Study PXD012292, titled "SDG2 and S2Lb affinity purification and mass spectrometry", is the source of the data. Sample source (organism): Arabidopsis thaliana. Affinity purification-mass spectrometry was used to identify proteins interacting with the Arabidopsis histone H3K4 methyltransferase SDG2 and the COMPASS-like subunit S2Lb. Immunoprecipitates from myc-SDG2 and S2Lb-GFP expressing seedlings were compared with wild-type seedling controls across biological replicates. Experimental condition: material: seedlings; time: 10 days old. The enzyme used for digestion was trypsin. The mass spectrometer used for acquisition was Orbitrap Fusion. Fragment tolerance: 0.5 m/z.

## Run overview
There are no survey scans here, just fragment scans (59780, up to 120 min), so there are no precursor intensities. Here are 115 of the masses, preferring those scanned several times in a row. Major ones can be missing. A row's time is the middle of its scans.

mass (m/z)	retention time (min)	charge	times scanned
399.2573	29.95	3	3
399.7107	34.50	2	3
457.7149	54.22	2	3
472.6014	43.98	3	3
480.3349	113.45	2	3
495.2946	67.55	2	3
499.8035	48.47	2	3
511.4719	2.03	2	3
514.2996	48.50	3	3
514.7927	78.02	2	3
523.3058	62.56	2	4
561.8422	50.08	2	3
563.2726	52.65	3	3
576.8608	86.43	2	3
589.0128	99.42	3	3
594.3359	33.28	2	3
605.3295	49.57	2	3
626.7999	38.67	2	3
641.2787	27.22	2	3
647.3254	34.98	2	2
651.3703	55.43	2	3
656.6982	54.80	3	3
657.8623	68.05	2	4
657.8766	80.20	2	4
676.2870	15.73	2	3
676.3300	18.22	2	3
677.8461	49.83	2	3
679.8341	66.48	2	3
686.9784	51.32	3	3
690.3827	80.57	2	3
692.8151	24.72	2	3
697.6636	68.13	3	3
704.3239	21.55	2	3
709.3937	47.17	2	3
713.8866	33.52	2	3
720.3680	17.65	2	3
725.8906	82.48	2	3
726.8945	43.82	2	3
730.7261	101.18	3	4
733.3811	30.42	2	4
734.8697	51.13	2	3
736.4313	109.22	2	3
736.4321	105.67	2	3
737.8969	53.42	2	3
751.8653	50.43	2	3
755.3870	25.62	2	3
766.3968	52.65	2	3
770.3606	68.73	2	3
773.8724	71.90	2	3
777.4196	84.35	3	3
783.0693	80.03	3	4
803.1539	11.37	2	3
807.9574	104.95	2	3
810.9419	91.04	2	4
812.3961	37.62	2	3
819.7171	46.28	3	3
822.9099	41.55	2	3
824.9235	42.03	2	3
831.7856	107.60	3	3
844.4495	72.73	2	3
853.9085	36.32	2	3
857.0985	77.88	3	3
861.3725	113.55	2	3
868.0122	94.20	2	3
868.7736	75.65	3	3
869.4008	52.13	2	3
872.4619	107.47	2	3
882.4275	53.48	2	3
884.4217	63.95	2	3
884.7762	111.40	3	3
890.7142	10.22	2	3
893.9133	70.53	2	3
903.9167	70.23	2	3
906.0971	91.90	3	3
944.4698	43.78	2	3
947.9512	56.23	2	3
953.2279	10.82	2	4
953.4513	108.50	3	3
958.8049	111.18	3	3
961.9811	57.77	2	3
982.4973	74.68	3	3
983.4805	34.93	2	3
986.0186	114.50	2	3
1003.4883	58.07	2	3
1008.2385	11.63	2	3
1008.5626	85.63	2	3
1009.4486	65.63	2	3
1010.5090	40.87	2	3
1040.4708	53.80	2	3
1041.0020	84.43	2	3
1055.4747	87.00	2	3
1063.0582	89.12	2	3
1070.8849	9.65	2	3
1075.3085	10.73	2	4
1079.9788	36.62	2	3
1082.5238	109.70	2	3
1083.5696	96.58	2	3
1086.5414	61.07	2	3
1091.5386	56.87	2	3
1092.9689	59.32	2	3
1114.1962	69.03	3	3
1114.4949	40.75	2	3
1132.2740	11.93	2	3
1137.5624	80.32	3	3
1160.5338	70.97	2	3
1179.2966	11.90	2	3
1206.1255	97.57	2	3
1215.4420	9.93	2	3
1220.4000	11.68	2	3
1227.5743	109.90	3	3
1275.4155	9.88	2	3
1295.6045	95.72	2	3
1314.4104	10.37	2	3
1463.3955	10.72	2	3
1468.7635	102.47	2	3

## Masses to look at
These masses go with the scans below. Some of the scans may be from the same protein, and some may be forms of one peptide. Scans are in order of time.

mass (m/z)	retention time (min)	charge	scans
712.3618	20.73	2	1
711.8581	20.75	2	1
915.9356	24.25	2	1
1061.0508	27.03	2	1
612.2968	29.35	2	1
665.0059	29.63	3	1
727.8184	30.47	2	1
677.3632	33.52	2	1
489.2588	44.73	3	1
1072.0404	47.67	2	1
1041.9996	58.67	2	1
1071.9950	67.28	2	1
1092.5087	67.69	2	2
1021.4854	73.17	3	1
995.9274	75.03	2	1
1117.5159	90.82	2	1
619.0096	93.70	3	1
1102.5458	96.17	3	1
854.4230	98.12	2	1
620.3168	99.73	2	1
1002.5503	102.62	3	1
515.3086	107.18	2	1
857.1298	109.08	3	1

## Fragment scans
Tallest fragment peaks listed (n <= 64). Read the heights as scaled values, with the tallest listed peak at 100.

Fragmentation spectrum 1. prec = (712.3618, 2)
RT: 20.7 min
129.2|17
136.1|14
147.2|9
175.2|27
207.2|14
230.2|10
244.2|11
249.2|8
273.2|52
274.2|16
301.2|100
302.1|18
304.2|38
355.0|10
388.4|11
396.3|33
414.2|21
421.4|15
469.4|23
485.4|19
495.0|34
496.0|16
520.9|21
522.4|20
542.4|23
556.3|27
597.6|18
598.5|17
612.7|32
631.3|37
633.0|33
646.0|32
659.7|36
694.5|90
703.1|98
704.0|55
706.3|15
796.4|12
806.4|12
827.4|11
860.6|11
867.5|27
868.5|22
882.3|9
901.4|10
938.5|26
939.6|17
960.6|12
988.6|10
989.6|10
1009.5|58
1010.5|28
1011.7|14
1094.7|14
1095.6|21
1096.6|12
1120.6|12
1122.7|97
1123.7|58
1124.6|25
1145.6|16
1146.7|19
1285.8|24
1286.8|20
Fragment annotation: 301.2: b(2); 703.1: precursor-H2O 2+; 1122.7: y(10); 1009.5: y(9); 1123.7: y(10) isotope; 273.2: a(2); 396.3: b(3)-H2O; 1010.5: y(9) isotope; 175.2: y(1); 867.5: y(7); 556.3: b(5); 938.5: y(8); 1285.8: y(11); 414.2: b(3); 522.4: y(4); 1286.8: y(11) isotope; 485.4: b(4); 939.6: y(8) isotope; 136.1: imm Y; 796.4: y(6); 901.4: b(8)
Peptide: HYLAAAC(cam)NPHIR via the M+1 peak [high, 99%]
Protein: Target of rapamycin complex subunit LST8-1 (LST8-1, Q9LV27)

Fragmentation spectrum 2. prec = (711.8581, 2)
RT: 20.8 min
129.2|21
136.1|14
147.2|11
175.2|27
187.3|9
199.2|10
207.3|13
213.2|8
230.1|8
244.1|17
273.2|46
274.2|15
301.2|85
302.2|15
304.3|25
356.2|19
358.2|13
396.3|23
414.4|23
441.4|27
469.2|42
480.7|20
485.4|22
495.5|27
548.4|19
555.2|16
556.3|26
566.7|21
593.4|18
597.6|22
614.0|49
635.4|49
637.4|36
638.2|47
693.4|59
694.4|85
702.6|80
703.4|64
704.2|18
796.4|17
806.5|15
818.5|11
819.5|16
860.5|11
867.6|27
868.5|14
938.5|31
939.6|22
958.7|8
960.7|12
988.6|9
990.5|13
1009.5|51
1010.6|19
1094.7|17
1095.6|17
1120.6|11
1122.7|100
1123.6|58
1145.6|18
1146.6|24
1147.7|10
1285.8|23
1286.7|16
Fragment annotation: 1122.7: y(10); 301.2: b(2); 702.6: precursor-H2O 2+; 1123.6: y(10) isotope; 1009.5: y(9); 273.2: a(2); 938.5: y(8); 175.2: y(1); 867.6: y(7); 556.3: b(5); 414.4: b(3); 396.3: b(3)-H2O; 1285.8: y(11); 939.6: y(8) isotope; 485.4: b(4); 1010.6: y(9) isotope; 796.4: y(6); 1286.7: y(11) isotope; 868.5: y(7) isotope; 136.1: imm Y
Peptide: HYLAAAC(cam)NPHIR [high, 99%]
Protein: Target of rapamycin complex subunit LST8-1 (LST8-1, Q9LV27)

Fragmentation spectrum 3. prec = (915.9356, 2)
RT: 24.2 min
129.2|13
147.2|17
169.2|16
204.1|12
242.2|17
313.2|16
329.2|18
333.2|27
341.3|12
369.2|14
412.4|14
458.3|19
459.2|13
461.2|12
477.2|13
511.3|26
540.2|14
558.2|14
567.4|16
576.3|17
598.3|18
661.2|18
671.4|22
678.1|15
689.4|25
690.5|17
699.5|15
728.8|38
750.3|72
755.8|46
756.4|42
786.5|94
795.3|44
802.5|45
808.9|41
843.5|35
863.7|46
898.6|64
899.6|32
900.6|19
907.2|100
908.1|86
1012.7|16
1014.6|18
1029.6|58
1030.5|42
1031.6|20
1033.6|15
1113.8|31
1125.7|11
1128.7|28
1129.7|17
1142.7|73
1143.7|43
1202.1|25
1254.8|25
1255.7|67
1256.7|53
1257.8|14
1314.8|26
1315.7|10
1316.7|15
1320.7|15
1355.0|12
Fragment annotation: 907.2: precursor-H2O 2+; 786.5: y(7); 1142.7: y(10); 750.3: y(14) 2+ or b(14) 2+; 1255.7: y(11); 1029.6: y(9); 802.5: b(8); 1143.7: y(10) isotope; 1030.5: y(9) isotope; 333.2: b(3) or y(3); 689.4: b(7) or y(6); 671.4: b(7)-H2O; 576.3: b(6); 147.2: y(1); 678.1: y(12) 2+; 558.2: b(6)-H2O; 129.2: y(1)-H2O; 477.2: b(5); 461.2: y(4); 1355.0: y(12); 1125.7: b(11)-NH3 or y(10)-NH3
Peptide: GC(cam)DGSVLLDKPNNQGEK [high, 99%]
Protein: Peroxidase 27 (PER27, Q43735)

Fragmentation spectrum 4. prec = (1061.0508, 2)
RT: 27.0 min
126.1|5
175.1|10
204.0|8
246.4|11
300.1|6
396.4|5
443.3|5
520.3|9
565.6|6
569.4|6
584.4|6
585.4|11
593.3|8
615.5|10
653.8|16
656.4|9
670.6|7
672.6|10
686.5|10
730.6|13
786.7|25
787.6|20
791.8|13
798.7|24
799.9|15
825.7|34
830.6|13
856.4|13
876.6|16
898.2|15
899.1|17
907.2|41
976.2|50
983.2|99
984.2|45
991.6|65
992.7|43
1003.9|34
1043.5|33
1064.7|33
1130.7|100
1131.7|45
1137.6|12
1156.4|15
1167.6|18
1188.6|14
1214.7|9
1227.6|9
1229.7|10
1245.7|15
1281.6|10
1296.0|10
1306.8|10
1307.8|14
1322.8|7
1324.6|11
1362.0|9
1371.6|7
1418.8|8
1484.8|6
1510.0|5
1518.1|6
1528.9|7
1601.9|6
Fragment annotation: 1130.7: y(11); 991.6: b(8); 1131.7: y(11) isotope; 992.7: b(8) isotope; 876.6: b(7); 1245.7: y(12); 730.6: b(6)-H2O; 246.4: y(2); 175.1: y(1); 672.6: b(12) 2+; 520.3: b(4); 593.3: y(5); 1528.9: b(14); 1601.9: y(15)
Peptide: KYIDDLKDPGPTGKPYSAR [fairly high, 90%]
Protein: Fructose-1,6-bisphosphatase 1, chloroplastic (CFBP1, P25851)

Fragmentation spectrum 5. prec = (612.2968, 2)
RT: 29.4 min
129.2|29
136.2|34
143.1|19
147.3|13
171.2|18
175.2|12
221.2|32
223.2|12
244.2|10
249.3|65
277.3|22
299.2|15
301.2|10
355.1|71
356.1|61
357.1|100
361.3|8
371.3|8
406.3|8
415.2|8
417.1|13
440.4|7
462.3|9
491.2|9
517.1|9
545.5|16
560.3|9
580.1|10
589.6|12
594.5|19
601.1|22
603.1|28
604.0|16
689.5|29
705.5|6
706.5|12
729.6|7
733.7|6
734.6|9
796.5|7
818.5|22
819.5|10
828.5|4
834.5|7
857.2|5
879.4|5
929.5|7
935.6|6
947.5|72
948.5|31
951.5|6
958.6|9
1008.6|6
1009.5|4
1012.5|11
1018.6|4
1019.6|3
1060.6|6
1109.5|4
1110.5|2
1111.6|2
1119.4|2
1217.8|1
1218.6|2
Fragment annotation: 947.5: y(9); 249.3: a(2); 948.5: y(9) isotope; 689.5: y(7); 277.3: b(2); 818.5: y(8); 175.2: y(1); 819.5: y(8) isotope; 462.3: y(4); 406.3: b(3); 361.3: y(3); 929.5: y(9)-H2O; 1060.6: y(10)
Peptide: YIEEGGLTGER [medium, 80%]
Protein: T6K12.12 protein (T6K12.12, Q9M8Y2), if the peptide is right

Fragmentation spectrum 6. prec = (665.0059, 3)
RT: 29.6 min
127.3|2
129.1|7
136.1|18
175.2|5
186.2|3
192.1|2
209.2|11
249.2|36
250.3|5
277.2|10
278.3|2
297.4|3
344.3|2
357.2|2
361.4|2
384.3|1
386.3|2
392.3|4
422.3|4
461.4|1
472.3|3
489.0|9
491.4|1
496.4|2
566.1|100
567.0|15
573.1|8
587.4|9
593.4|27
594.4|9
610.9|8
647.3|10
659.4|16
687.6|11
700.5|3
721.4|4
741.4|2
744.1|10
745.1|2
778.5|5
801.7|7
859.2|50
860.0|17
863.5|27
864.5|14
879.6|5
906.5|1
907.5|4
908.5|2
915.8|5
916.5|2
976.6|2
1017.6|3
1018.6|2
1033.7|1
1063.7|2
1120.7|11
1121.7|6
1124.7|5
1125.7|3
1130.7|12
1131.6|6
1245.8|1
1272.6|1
Compared with scan 4, this peptide measures about 128.09 Da lighter. Recurring here: scan 4's y(1), y(5), y(11) and y(12). Shifted by that mass: that scan's b(4) to 392.3 (b(3) here), b(8) to 863.5 (b(7) here).
Fragment annotation: 566.1: y(11) 2+; 859.2: y(16) 2+; 249.2: a(2); 863.5: b(7); 593.4: y(5); 136.1: imm Y; 659.4: precursor-H2O 3+; 864.5: b(7) isotope; 1130.7: y(11); 687.6: y(13) 2+; 277.2: b(2); 744.1: y(14) 2+; 594.4: y(5) isotope; 489.0: y(9) 2+; 573.1: y(16) 3+; 610.9: y(17) 3+; 801.7: y(15) 2+; 1131.6: y(11) isotope; 879.6: y(8); 175.2: y(1); 778.5: y(7); 915.8: y(17) 2+; 392.3: b(3); 721.4: y(6); 297.4: y(5) 2+; 1017.6: b(9); 496.4: y(4); 361.4: y(6) 2+; 1018.6: b(9) isotope; 976.6: y(9); 1245.8: y(12); 1272.6: b(12); 1033.7: y(10)
Peptide: YIDDLKDPGPTGKPYSAR [high, 99%]
Protein: Fructose-1,6-bisphosphatase 1, chloroplastic (CFBP1, P25851)

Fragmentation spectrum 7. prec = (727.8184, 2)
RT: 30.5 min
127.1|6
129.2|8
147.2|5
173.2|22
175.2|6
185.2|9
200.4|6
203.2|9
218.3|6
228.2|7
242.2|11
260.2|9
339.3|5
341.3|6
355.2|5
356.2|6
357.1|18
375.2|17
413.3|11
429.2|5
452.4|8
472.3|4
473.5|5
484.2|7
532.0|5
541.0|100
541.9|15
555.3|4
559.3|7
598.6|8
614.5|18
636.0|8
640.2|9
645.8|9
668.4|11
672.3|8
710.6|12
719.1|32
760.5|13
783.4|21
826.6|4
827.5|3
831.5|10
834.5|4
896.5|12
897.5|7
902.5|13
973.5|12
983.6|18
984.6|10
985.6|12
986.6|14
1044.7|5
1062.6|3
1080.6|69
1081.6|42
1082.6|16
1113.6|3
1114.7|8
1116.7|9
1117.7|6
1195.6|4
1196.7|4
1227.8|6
Fragment annotation: 541.0: y(10) 2+; 1080.6: y(10); 1081.6: y(10) isotope; 719.1: precursor-H2O 2+; 173.2: b(2); 783.4: y(7); 983.6: y(9); 357.1: b(4)-H2O; 375.2: b(4); 896.5: y(8); 242.2: b(3)-H2O; 668.4: y(6); 984.6: y(9) isotope; 260.2: b(3); 672.3: b(7); 452.4: y(4); 129.2: y(1)-H2O; 598.6: y(11) 2+; 897.5: y(8) isotope; 559.3: b(6); 218.3: y(2); 147.2: y(1); 472.3: b(5); 1195.6: y(11); 1062.6: y(10)-H2O
Peptide: GDSDPSLDSEYAAK [high, 99%]
Protein: Peroxidase 27 (PER27, Q43735)

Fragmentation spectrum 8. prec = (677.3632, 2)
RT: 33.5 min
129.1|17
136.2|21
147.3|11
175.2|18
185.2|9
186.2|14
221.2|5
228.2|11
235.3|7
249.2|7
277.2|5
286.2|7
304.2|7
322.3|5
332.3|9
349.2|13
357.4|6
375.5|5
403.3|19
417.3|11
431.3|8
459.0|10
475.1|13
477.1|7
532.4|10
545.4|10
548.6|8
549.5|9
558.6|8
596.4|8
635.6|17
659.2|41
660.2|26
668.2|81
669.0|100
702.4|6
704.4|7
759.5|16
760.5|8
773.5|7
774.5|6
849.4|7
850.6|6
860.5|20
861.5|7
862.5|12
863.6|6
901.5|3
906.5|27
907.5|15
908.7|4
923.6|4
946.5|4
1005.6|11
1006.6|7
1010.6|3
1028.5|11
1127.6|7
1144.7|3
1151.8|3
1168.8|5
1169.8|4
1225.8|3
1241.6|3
Fragment annotation: 668.2: precursor-H2O 2+; 906.5: y(8); 136.2: imm Y; 403.3: y(4); 129.1: y(1)-H2O; 759.5: y(7); 907.5: y(8) isotope; 186.2: b(2); 349.2: b(3); 147.3: y(1); 1005.6: y(9); 532.4: y(5); 332.3: y(3) or b(3)-NH3; 760.5: y(7) isotope; 431.3: b(4)-NH3; 1006.6: y(9) isotope; 1168.8: y(10); 923.6: a(8); 1169.8: y(10) isotope; 1225.8: y(11)
Peptide: QGYVFNIEAGKK [high, 99%]
Protein: Protein TOC75-3, chloroplastic (TOC75-3, Q9STE8)

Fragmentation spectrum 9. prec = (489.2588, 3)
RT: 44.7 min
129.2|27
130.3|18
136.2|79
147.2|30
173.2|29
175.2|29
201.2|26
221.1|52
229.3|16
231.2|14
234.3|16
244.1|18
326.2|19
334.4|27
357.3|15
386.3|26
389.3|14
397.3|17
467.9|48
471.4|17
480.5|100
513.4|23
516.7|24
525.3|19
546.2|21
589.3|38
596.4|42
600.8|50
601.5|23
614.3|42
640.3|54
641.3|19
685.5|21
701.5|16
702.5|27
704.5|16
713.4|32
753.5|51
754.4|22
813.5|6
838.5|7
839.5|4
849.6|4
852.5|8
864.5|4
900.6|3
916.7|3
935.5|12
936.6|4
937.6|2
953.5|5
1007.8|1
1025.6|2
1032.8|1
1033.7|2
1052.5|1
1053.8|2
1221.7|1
Fragment annotation: 136.2: imm Y; 640.3: y(5); 753.5: y(6); 614.3: b(6); 596.4: b(6)-H2O; 713.4: b(7); 147.2: y(1); 129.2: y(1)-H2O; 754.4: y(6) isotope; 525.3: y(4); 641.3: y(5) isotope; 471.4: b(9) 2+; 397.3: y(3); 234.3: y(2); 357.3: b(7) 2+; 935.5: y(8)-H2O; 852.5: y(7); 953.5: y(8)
Peptide: GRDIATVLDQYSK [high, 99%]
Protein: Uridine kinase-like protein 3 (UKL3, Q8VYB2)

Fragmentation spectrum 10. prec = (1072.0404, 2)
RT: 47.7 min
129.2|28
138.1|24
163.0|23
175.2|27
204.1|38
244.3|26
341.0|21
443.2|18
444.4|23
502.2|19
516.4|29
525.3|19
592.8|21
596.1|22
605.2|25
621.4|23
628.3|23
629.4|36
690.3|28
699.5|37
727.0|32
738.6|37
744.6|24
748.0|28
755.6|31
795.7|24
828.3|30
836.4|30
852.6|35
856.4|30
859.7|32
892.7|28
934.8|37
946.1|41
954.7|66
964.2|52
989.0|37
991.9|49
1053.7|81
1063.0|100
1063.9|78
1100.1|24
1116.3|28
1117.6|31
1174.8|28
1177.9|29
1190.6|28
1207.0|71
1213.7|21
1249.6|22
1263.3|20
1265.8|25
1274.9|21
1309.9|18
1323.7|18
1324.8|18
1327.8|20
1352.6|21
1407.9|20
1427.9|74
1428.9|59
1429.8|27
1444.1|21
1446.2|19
Fragment annotation: nothing assigned
Peptide: unknown

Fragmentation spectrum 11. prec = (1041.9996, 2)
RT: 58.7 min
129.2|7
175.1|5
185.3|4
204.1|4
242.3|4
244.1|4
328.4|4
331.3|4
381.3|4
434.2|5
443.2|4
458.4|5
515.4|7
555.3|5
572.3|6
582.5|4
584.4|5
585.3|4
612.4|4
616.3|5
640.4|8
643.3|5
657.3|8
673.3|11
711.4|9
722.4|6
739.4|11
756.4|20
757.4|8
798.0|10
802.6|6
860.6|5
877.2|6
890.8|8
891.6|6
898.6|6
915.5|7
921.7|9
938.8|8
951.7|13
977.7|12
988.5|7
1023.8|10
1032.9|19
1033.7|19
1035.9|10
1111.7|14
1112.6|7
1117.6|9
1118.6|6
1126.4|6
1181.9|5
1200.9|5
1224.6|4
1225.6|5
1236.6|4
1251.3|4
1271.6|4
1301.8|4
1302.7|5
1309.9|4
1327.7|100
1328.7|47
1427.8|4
Fragment annotation: 1327.7: y(13); 1328.7: y(13) isotope; 756.4: b(7); 1032.9: precursor-H2O 2+; 739.4: b(7)-NH3; 673.3: y(7); 1117.6: y(11); 757.4: b(7) isotope; 640.4: b(6)-NH3; 657.3: b(6); 915.5: y(9); 898.6: y(9)-NH3; 802.6: y(8); 1118.6: y(11) isotope; 616.3: y(6); 458.4: y(4); 175.1: y(1); 185.3: b(2)
Peptide: LAEDNNVPLSDIEGTGPEGR [high, 99%]
Protein: Dihydrolipoyllysine-residue acetyltransferase component 3 of pyruvate dehydrogenase complex, mitochondrial (At1g54220, Q5M729)

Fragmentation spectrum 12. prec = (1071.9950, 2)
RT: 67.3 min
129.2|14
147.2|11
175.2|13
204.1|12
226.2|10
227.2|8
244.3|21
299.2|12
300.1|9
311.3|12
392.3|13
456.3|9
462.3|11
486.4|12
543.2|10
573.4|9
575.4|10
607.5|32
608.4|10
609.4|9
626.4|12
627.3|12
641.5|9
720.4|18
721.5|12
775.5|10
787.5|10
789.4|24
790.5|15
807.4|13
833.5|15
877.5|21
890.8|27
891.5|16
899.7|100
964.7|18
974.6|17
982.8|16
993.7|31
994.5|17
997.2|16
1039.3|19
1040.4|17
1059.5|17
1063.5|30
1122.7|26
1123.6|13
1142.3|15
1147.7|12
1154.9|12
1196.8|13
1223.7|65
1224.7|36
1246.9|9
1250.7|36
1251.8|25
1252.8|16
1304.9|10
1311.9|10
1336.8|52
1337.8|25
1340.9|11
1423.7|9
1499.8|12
Fragment annotation: 899.7: y(16) 2+; 1223.7: y(11); 1336.8: y(12); 1224.7: y(11) isotope; 607.5: y(6); 993.7: y(9); 1122.7: y(10); 1337.8: y(12) isotope; 789.4: b(7)-H2O; 720.4: y(7); 994.5: y(9) isotope; 833.5: y(8); 129.2: y(1)-H2O; 1123.6: y(10) isotope; 807.4: b(7); 392.3: y(4); 626.4: b(6)-H2O; 1499.8: y(13); 147.2: y(1); 608.4: y(6) isotope; 1423.7: b(12)
Peptide: ESEPSNYLTEC(cam)IINTSSAK [high, 99%]
Protein: Beta-adaptin-like protein A (BETAA-AD, Q9LDK9)

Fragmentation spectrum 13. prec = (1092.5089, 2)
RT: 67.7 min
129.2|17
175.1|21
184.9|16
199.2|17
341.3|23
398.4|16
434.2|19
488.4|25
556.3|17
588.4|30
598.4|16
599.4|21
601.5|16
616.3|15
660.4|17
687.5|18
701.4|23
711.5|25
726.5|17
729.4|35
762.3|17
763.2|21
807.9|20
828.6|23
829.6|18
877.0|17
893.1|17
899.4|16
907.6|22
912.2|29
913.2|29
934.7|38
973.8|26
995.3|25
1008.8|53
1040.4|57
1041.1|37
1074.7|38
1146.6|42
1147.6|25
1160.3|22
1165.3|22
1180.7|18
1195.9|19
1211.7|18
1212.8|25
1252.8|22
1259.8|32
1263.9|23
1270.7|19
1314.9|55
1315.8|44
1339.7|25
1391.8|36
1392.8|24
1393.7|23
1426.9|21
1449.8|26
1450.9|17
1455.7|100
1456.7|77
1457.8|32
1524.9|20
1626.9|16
Fragment annotation: 1455.7: y(13); 1456.7: y(13) isotope; 1146.6: y(10); 729.4: b(7); 1259.8: y(11); 588.4: a(6); 711.5: b(7)-H2O; 1147.6: y(10) isotope; 1263.9: b(13)-H2O; 701.4: a(7); 907.6: b(9)-H2O; 599.4: b(6)-NH3; 175.1: y(1); 687.5: y(5); 598.4: b(6)-H2O; 616.3: b(6)
Peptide: TLQSEGLPVLGDASESDYM(ox)R [fairly high, 90%]
Protein: T6K12.12 protein (T6K12.12, Q9M8Y2)

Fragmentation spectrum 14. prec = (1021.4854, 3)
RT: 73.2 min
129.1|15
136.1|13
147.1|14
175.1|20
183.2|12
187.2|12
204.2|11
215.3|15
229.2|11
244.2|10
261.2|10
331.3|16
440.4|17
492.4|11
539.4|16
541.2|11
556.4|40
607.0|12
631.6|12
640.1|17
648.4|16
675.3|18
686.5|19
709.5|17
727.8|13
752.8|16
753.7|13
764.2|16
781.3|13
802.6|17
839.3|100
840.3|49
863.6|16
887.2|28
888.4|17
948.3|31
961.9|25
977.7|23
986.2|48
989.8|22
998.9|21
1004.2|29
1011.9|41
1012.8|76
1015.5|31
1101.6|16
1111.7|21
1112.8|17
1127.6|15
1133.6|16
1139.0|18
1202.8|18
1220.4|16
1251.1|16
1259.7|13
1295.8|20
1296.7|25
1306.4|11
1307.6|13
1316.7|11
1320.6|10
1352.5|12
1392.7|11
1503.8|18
Fragment annotation: nothing assigned
Peptide: unidentified

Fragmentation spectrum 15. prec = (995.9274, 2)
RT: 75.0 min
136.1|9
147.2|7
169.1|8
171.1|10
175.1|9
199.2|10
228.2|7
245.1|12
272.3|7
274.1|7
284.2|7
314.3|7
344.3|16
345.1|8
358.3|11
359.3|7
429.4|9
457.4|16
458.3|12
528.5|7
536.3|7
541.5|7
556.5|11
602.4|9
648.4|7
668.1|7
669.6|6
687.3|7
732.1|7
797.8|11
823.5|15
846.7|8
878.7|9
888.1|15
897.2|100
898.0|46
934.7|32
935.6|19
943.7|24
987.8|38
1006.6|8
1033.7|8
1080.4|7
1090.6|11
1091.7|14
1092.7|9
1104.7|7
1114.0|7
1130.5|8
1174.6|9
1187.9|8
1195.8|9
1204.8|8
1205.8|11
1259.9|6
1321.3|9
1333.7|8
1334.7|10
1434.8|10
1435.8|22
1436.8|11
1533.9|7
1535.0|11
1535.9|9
Fragment annotation: 897.2: y(16) 2+; 987.8: precursor-NH3 2+; 888.1: y(16)-H2O 2+; 245.1: y(2)-H2O; 199.2: b(2); 171.1: a(2); 1321.3: y(11); 1174.6: y(10); 136.1: imm Y; 536.3: y(5); 541.5: b(6)
Peptide: VVPGMGEFGDRYFGTDDE [fairly high, 90%]
Protein: Uridine kinase-like protein 3 (UKL3, Q8VYB2)

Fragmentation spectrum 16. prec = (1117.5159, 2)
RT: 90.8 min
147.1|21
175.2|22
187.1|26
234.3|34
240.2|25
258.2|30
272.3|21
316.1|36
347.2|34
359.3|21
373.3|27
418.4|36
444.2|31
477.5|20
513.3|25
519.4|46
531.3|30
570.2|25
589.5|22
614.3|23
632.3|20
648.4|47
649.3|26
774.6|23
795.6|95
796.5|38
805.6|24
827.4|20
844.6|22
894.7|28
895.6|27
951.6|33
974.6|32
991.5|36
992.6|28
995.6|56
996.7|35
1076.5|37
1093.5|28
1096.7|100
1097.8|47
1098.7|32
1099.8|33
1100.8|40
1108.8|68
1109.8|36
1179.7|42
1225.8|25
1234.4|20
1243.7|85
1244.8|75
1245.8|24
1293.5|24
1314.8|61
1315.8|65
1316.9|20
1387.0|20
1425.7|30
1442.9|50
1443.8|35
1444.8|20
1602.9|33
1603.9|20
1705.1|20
Fragment annotation: 1096.7: y(10); 795.6: y(7); 1243.7: y(11); 1244.8: y(11) isotope; 1108.8: precursor-H2O 2+; 1314.8: y(12); 995.6: y(9); 1442.9: y(13); 1097.8: y(10) isotope; 648.4: y(6); 519.4: y(5); 796.5: y(7) isotope; 418.4: y(4); 316.1: b(3); 991.5: b(9); 996.7: y(9) isotope; 1443.8: y(13) isotope; 347.2: y(3); 234.3: y(2); 1602.9: y(14); 444.2: b(4); 531.3: b(5); 992.6: b(9) isotope; 894.7: y(8); 187.1: b(2); 513.3: b(5)-H2O; 1225.8: y(11)-H2O; 614.3: b(6)-H2O; 147.1: y(1); 632.3: b(6); 1603.9: y(14) isotope
Peptide: ADEQSTC(cam)QAFTTVFETALSK [high, 99%]
Protein: Beta-adaptin-like protein A (BETAA-AD, Q9LDK9)

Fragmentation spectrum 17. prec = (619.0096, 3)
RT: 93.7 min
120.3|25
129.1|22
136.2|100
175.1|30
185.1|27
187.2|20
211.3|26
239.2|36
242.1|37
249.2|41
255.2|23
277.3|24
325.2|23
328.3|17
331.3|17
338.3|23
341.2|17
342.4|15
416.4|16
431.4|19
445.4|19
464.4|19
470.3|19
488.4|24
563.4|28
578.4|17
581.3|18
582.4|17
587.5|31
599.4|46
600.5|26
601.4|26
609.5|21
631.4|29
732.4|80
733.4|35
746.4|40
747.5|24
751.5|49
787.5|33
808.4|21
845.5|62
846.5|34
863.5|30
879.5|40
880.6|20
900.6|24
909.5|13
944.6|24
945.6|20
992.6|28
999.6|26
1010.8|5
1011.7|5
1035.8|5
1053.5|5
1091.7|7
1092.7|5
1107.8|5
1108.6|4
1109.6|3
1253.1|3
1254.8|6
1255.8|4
Fragment annotation: 136.2: imm Y; 845.5: b(7)-H2O; 751.5: y(6); 249.2: a(2); 879.5: y(7); 746.4: b(6)-H2O; 846.5: b(7)-H2O isotope; 587.5: b(10)-H2O 2+; 175.1: y(1); 863.5: b(7); 992.6: y(8); 563.4: y(4); 601.4: b(5); 277.3: b(2); 488.4: b(4); 880.6: y(7) isotope; 431.4: y(7)-H2O 2+; 470.3: b(4)-H2O; 416.4: y(3); 1091.7: y(9); 1254.8: y(10); 1092.7: y(9) isotope; 1255.8: y(10) isotope
Peptide: IYPNLYVIQSTFQIR [high, 99%]
Protein: Uridine kinase-like protein 3 (UKL3, Q8VYB2)

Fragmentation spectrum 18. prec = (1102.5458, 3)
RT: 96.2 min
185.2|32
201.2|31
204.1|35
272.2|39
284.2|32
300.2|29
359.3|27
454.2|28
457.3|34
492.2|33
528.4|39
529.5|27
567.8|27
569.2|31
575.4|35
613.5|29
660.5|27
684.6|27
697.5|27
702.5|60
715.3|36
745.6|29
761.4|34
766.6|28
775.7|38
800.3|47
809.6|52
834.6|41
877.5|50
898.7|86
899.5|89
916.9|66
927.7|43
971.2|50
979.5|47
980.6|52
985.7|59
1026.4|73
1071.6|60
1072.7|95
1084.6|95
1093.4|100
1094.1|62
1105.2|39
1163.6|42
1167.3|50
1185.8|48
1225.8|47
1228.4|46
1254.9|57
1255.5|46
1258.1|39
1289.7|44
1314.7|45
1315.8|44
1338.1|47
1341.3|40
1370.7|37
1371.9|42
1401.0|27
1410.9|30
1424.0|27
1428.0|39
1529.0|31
Fragment annotation: 1072.7: y(10); 898.7: y(8); 916.9: y(17) 2+; 702.5: y(6); 985.7: y(9); 1185.8: y(11); 1314.7: y(12); 1315.8: y(12) isotope; 1341.3: b(26)-H2O 2+; 272.2: y(2); 1428.0: y(13); 492.2: y(4); 613.5: b(6); 300.2: a(3); 684.6: b(7) or y(6)-H2O
Peptide: AQQGEVAMEANLTEPGYSLELSSPVPIGYPR via the M+2 peak [fairly high, 85%] or AQQGEVAMEAN(deam)LTEPGYSLELSSPVPIGYPR via the M+1 peak [very low, 5%]
Deamidation and a 13C precursor both add about 1 Da.
Protein: Outer envelope pore protein 37, chloroplastic (OEP37, O80565)

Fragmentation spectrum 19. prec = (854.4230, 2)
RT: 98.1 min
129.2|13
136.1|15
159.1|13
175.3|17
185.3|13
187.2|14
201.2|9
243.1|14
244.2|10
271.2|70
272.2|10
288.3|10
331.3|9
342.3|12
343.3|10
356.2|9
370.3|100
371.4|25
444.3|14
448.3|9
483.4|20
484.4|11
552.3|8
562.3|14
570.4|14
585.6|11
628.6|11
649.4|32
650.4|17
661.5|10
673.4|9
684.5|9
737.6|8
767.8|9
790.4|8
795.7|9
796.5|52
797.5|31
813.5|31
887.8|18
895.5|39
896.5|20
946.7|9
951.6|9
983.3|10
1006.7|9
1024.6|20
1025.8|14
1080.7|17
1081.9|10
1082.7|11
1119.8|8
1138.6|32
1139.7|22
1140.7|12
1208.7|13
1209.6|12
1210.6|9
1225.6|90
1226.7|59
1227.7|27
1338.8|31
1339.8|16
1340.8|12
Fragment annotation: 370.3: b(3); 1225.6: y(10); 271.2: b(2); 1226.7: y(10) isotope; 796.5: y(6); 895.5: y(7); 1138.6: y(9); 649.4: y(5); 797.5: y(6) isotope; 813.5: b(7); 1338.8: y(11); 371.4: b(3) isotope; 1139.7: y(9) isotope; 1024.6: y(8); 896.5: y(7) isotope; 483.4: b(4); 650.4: y(5) isotope; 175.3: y(1); 1339.8: y(11) isotope; 570.4: b(5); 1025.8: y(8) isotope; 562.3: y(4); 243.1: a(2); 342.3: a(3); 288.3: y(2); 448.3: y(3); 684.5: b(6); 552.3: b(5)-H2O
Peptide: (ac)-LDVISNEVFSNC(cam)LR [fairly high, 90%]
Protein: Fructose-1,6-bisphosphatase 1, chloroplastic (CFBP1, P25851)

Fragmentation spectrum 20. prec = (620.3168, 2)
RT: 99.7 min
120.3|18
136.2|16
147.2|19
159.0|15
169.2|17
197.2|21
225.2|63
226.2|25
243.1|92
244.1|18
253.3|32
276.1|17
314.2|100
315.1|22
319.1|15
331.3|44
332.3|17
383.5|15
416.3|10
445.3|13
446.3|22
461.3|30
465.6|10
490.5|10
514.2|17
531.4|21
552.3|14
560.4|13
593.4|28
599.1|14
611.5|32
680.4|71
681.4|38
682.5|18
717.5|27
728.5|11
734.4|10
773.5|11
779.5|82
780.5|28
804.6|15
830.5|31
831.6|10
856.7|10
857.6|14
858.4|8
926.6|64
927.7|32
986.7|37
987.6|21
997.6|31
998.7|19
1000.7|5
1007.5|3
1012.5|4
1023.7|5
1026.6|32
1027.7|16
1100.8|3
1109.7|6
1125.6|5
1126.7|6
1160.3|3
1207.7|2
Fragment annotation: 314.2: b(3); 243.1: b(2); 779.5: y(7); 680.4: y(6); 926.6: y(8); 225.2: b(2)-H2O; 681.4: y(6) isotope; 927.7: y(8) isotope; 611.5: precursor-H2O 2+; 997.6: y(9); 461.3: b(4); 593.4: y(5); 780.5: y(7) isotope; 446.3: y(4); 147.2: y(1); 998.7: y(9) isotope; 276.1: y(2); 560.4: b(5); 490.5: y(9)-H2O 2+; 1126.7: y(10); 1109.7: y(10)-NH3
Peptide: (ac)-AEAFVSFGLEK [high, 99%]
Protein: Disease resistance protein RPP8 (RPP8, Q8W4J9)

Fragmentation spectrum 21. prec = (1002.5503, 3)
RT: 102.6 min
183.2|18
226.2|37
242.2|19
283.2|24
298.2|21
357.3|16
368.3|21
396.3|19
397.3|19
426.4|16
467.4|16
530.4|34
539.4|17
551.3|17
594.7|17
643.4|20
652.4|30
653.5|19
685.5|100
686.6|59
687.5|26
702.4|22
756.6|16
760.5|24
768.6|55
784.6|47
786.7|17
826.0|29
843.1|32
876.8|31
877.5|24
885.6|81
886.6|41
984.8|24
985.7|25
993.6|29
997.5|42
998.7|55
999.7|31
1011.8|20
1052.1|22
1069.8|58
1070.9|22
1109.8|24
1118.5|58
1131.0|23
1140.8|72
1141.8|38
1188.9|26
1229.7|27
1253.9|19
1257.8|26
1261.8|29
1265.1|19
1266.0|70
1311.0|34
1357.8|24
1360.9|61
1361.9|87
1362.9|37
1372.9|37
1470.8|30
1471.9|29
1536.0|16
Fragment annotation: 685.5: y(6); 885.6: y(8); 1140.8: y(11); 1069.8: y(10); 768.6: y(15) 2+; 998.7: y(9); 784.6: y(7) or b(14) 2+; 886.6: y(8) isotope; 1141.8: y(11) isotope; 1311.0: y(13); 876.8: b(16) 2+; 999.7: y(9) isotope; 1470.8: b(13); 652.4: b(6); 993.6: b(9)-NH3; 1471.9: b(13) isotope; 1229.7: a(11); 1257.8: b(11); 1070.9: y(10) isotope; 1052.1: b(20)-H2O 2+; 242.2: b(2); 1253.9: y(12); 539.4: b(5); 1536.0: y(15)
Peptide: QLPISLTQEC(cam)SVNPQGIAALTVPQSLIK [fairly high, 90%]
Protein: Beta-adaptin-like protein A (BETAA-AD, Q9LDK9)

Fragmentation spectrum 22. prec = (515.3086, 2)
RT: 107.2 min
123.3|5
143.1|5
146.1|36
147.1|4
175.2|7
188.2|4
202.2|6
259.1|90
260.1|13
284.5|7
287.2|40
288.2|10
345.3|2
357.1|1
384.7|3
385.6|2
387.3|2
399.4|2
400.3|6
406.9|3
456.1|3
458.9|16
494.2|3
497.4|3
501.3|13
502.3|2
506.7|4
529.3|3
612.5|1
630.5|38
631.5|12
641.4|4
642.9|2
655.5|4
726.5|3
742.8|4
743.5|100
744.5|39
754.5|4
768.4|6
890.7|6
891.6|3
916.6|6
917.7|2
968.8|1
Fragment annotation: 743.5: y(6); 259.1: a(2); 287.2: b(2); 744.5: y(6) isotope; 630.5: y(5); 501.3: y(4); 631.5: y(5) isotope; 175.2: y(1); 400.3: b(3); 890.7: y(7); 726.5: y(6)-NH3; 529.3: b(4); 891.6: y(7) isotope; 502.3: y(4) isotope; 387.3: y(3)
Peptide: (+26)-IFLENVIR [medium, 70%]
Protein: Histone H4 (At1g07660, P59259), if the peptide is right

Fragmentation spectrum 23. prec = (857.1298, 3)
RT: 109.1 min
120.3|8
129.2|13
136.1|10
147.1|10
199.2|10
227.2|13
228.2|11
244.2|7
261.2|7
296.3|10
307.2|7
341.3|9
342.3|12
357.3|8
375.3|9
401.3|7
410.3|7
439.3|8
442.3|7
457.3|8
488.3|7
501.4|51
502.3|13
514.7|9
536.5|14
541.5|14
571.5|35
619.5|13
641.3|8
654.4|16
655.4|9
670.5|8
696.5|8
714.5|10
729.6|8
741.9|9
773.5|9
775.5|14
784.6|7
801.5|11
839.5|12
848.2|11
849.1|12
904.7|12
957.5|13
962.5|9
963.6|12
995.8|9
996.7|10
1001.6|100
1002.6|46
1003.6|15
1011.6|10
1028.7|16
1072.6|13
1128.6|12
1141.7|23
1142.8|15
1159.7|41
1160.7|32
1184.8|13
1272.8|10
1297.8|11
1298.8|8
Fragment annotation: 1001.6: y(9); 501.4: y(9) 2+; 1002.6: y(9) isotope; 1159.7: y(11); 1160.7: y(11) isotope; 1141.7: y(11)-H2O; 1142.8: y(11)-H2O isotope; 775.5: y(7); 1184.8: b(11); 129.2: a(2) or y(1)-H2O; 619.5: y(5); 1072.6: y(10); 957.5: b(9); 904.7: y(8); 1297.8: b(12); 1272.8: y(12); 147.1: y(1); 1298.8: b(12) isotope; 120.3: imm F; 307.2: y(2); 488.3: y(4)-NH3; 442.3: a(5)
Peptide: GVPESNIIFLNLISAPEGVNVVC(cam)K [fairly high, 90%]
Protein: Uridine kinase-like protein 3 (UKL3, Q8VYB2)

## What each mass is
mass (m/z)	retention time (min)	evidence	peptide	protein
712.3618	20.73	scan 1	HYLAAAC(cam)NPHIR via the M+1 peak	LST8-1
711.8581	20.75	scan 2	HYLAAAC(cam)NPHIR	LST8-1
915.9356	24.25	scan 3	GC(cam)DGSVLLDKPNNQGEK	PER27
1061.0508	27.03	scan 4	KYIDDLKDPGPTGKPYSAR	CFBP1
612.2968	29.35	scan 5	YIEEGGLTGER (uncertain)	T6K12.12, if the peptide is right
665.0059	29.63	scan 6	YIDDLKDPGPTGKPYSAR	CFBP1
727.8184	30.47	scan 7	GDSDPSLDSEYAAK	PER27
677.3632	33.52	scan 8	QGYVFNIEAGKK	TOC75-3
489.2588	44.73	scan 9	GRDIATVLDQYSK	UKL3
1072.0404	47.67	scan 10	unknown	-
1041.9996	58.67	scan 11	LAEDNNVPLSDIEGTGPEGR	At1g54220
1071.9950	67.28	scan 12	ESEPSNYLTEC(cam)IINTSSAK	BETAA-AD
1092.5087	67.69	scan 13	TLQSEGLPVLGDASESDYM(ox)R	T6K12.12
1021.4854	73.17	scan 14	unknown	-
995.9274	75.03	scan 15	VVPGMGEFGDRYFGTDDE	UKL3
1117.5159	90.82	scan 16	ADEQSTC(cam)QAFTTVFETALSK	BETAA-AD
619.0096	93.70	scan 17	IYPNLYVIQSTFQIR	UKL3
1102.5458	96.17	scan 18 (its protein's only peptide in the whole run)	AQQGEVAMEANLTEPGYSLELSSPVPIGYPR via the M+2 peak	OEP37 (rests on one peptide)
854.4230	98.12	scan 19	(ac)-LDVISNEVFSNC(cam)LR	CFBP1
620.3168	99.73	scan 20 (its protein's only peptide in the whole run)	(ac)-AEAFVSFGLEK	RPP8 (rests on one peptide)
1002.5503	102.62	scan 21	QLPISLTQEC(cam)SVNPQGIAALTVPQSLIK	BETAA-AD
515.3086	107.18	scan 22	(+26)-IFLENVIR (uncertain)	At1g07660, if the peptide is right
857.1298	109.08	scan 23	GVPESNIIFLNLISAPEGVNVVC(cam)K	UKL3

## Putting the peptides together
- Scans 3 and 7: 2 peptides of Peroxidase 27 (PER27, Q43735). These scans cover residues 72-88 and 210-223 of its 321 residues.
- Scans 4, 6 and 19: 3 peptides of Fructose-1,6-bisphosphatase 1, chloroplastic (CFBP1, P25851). These scans cover residues 143-156 and 310-328 of its 417 residues.
- Scans 9, 15, 17 and 23: 4 peptides of Uridine kinase-like protein 3 (UKL3, Q8VYB2). These scans cover residues 191-203, 253-267, 404-427 and 449-466 of its 466 residues.
- Scans 12, 16 and 21: 3 peptides of Beta-adaptin-like protein A (BETAA-AD, Q9LDK9). These scans cover residues 738-765, 793-811 and 818-837 of its 841 residues.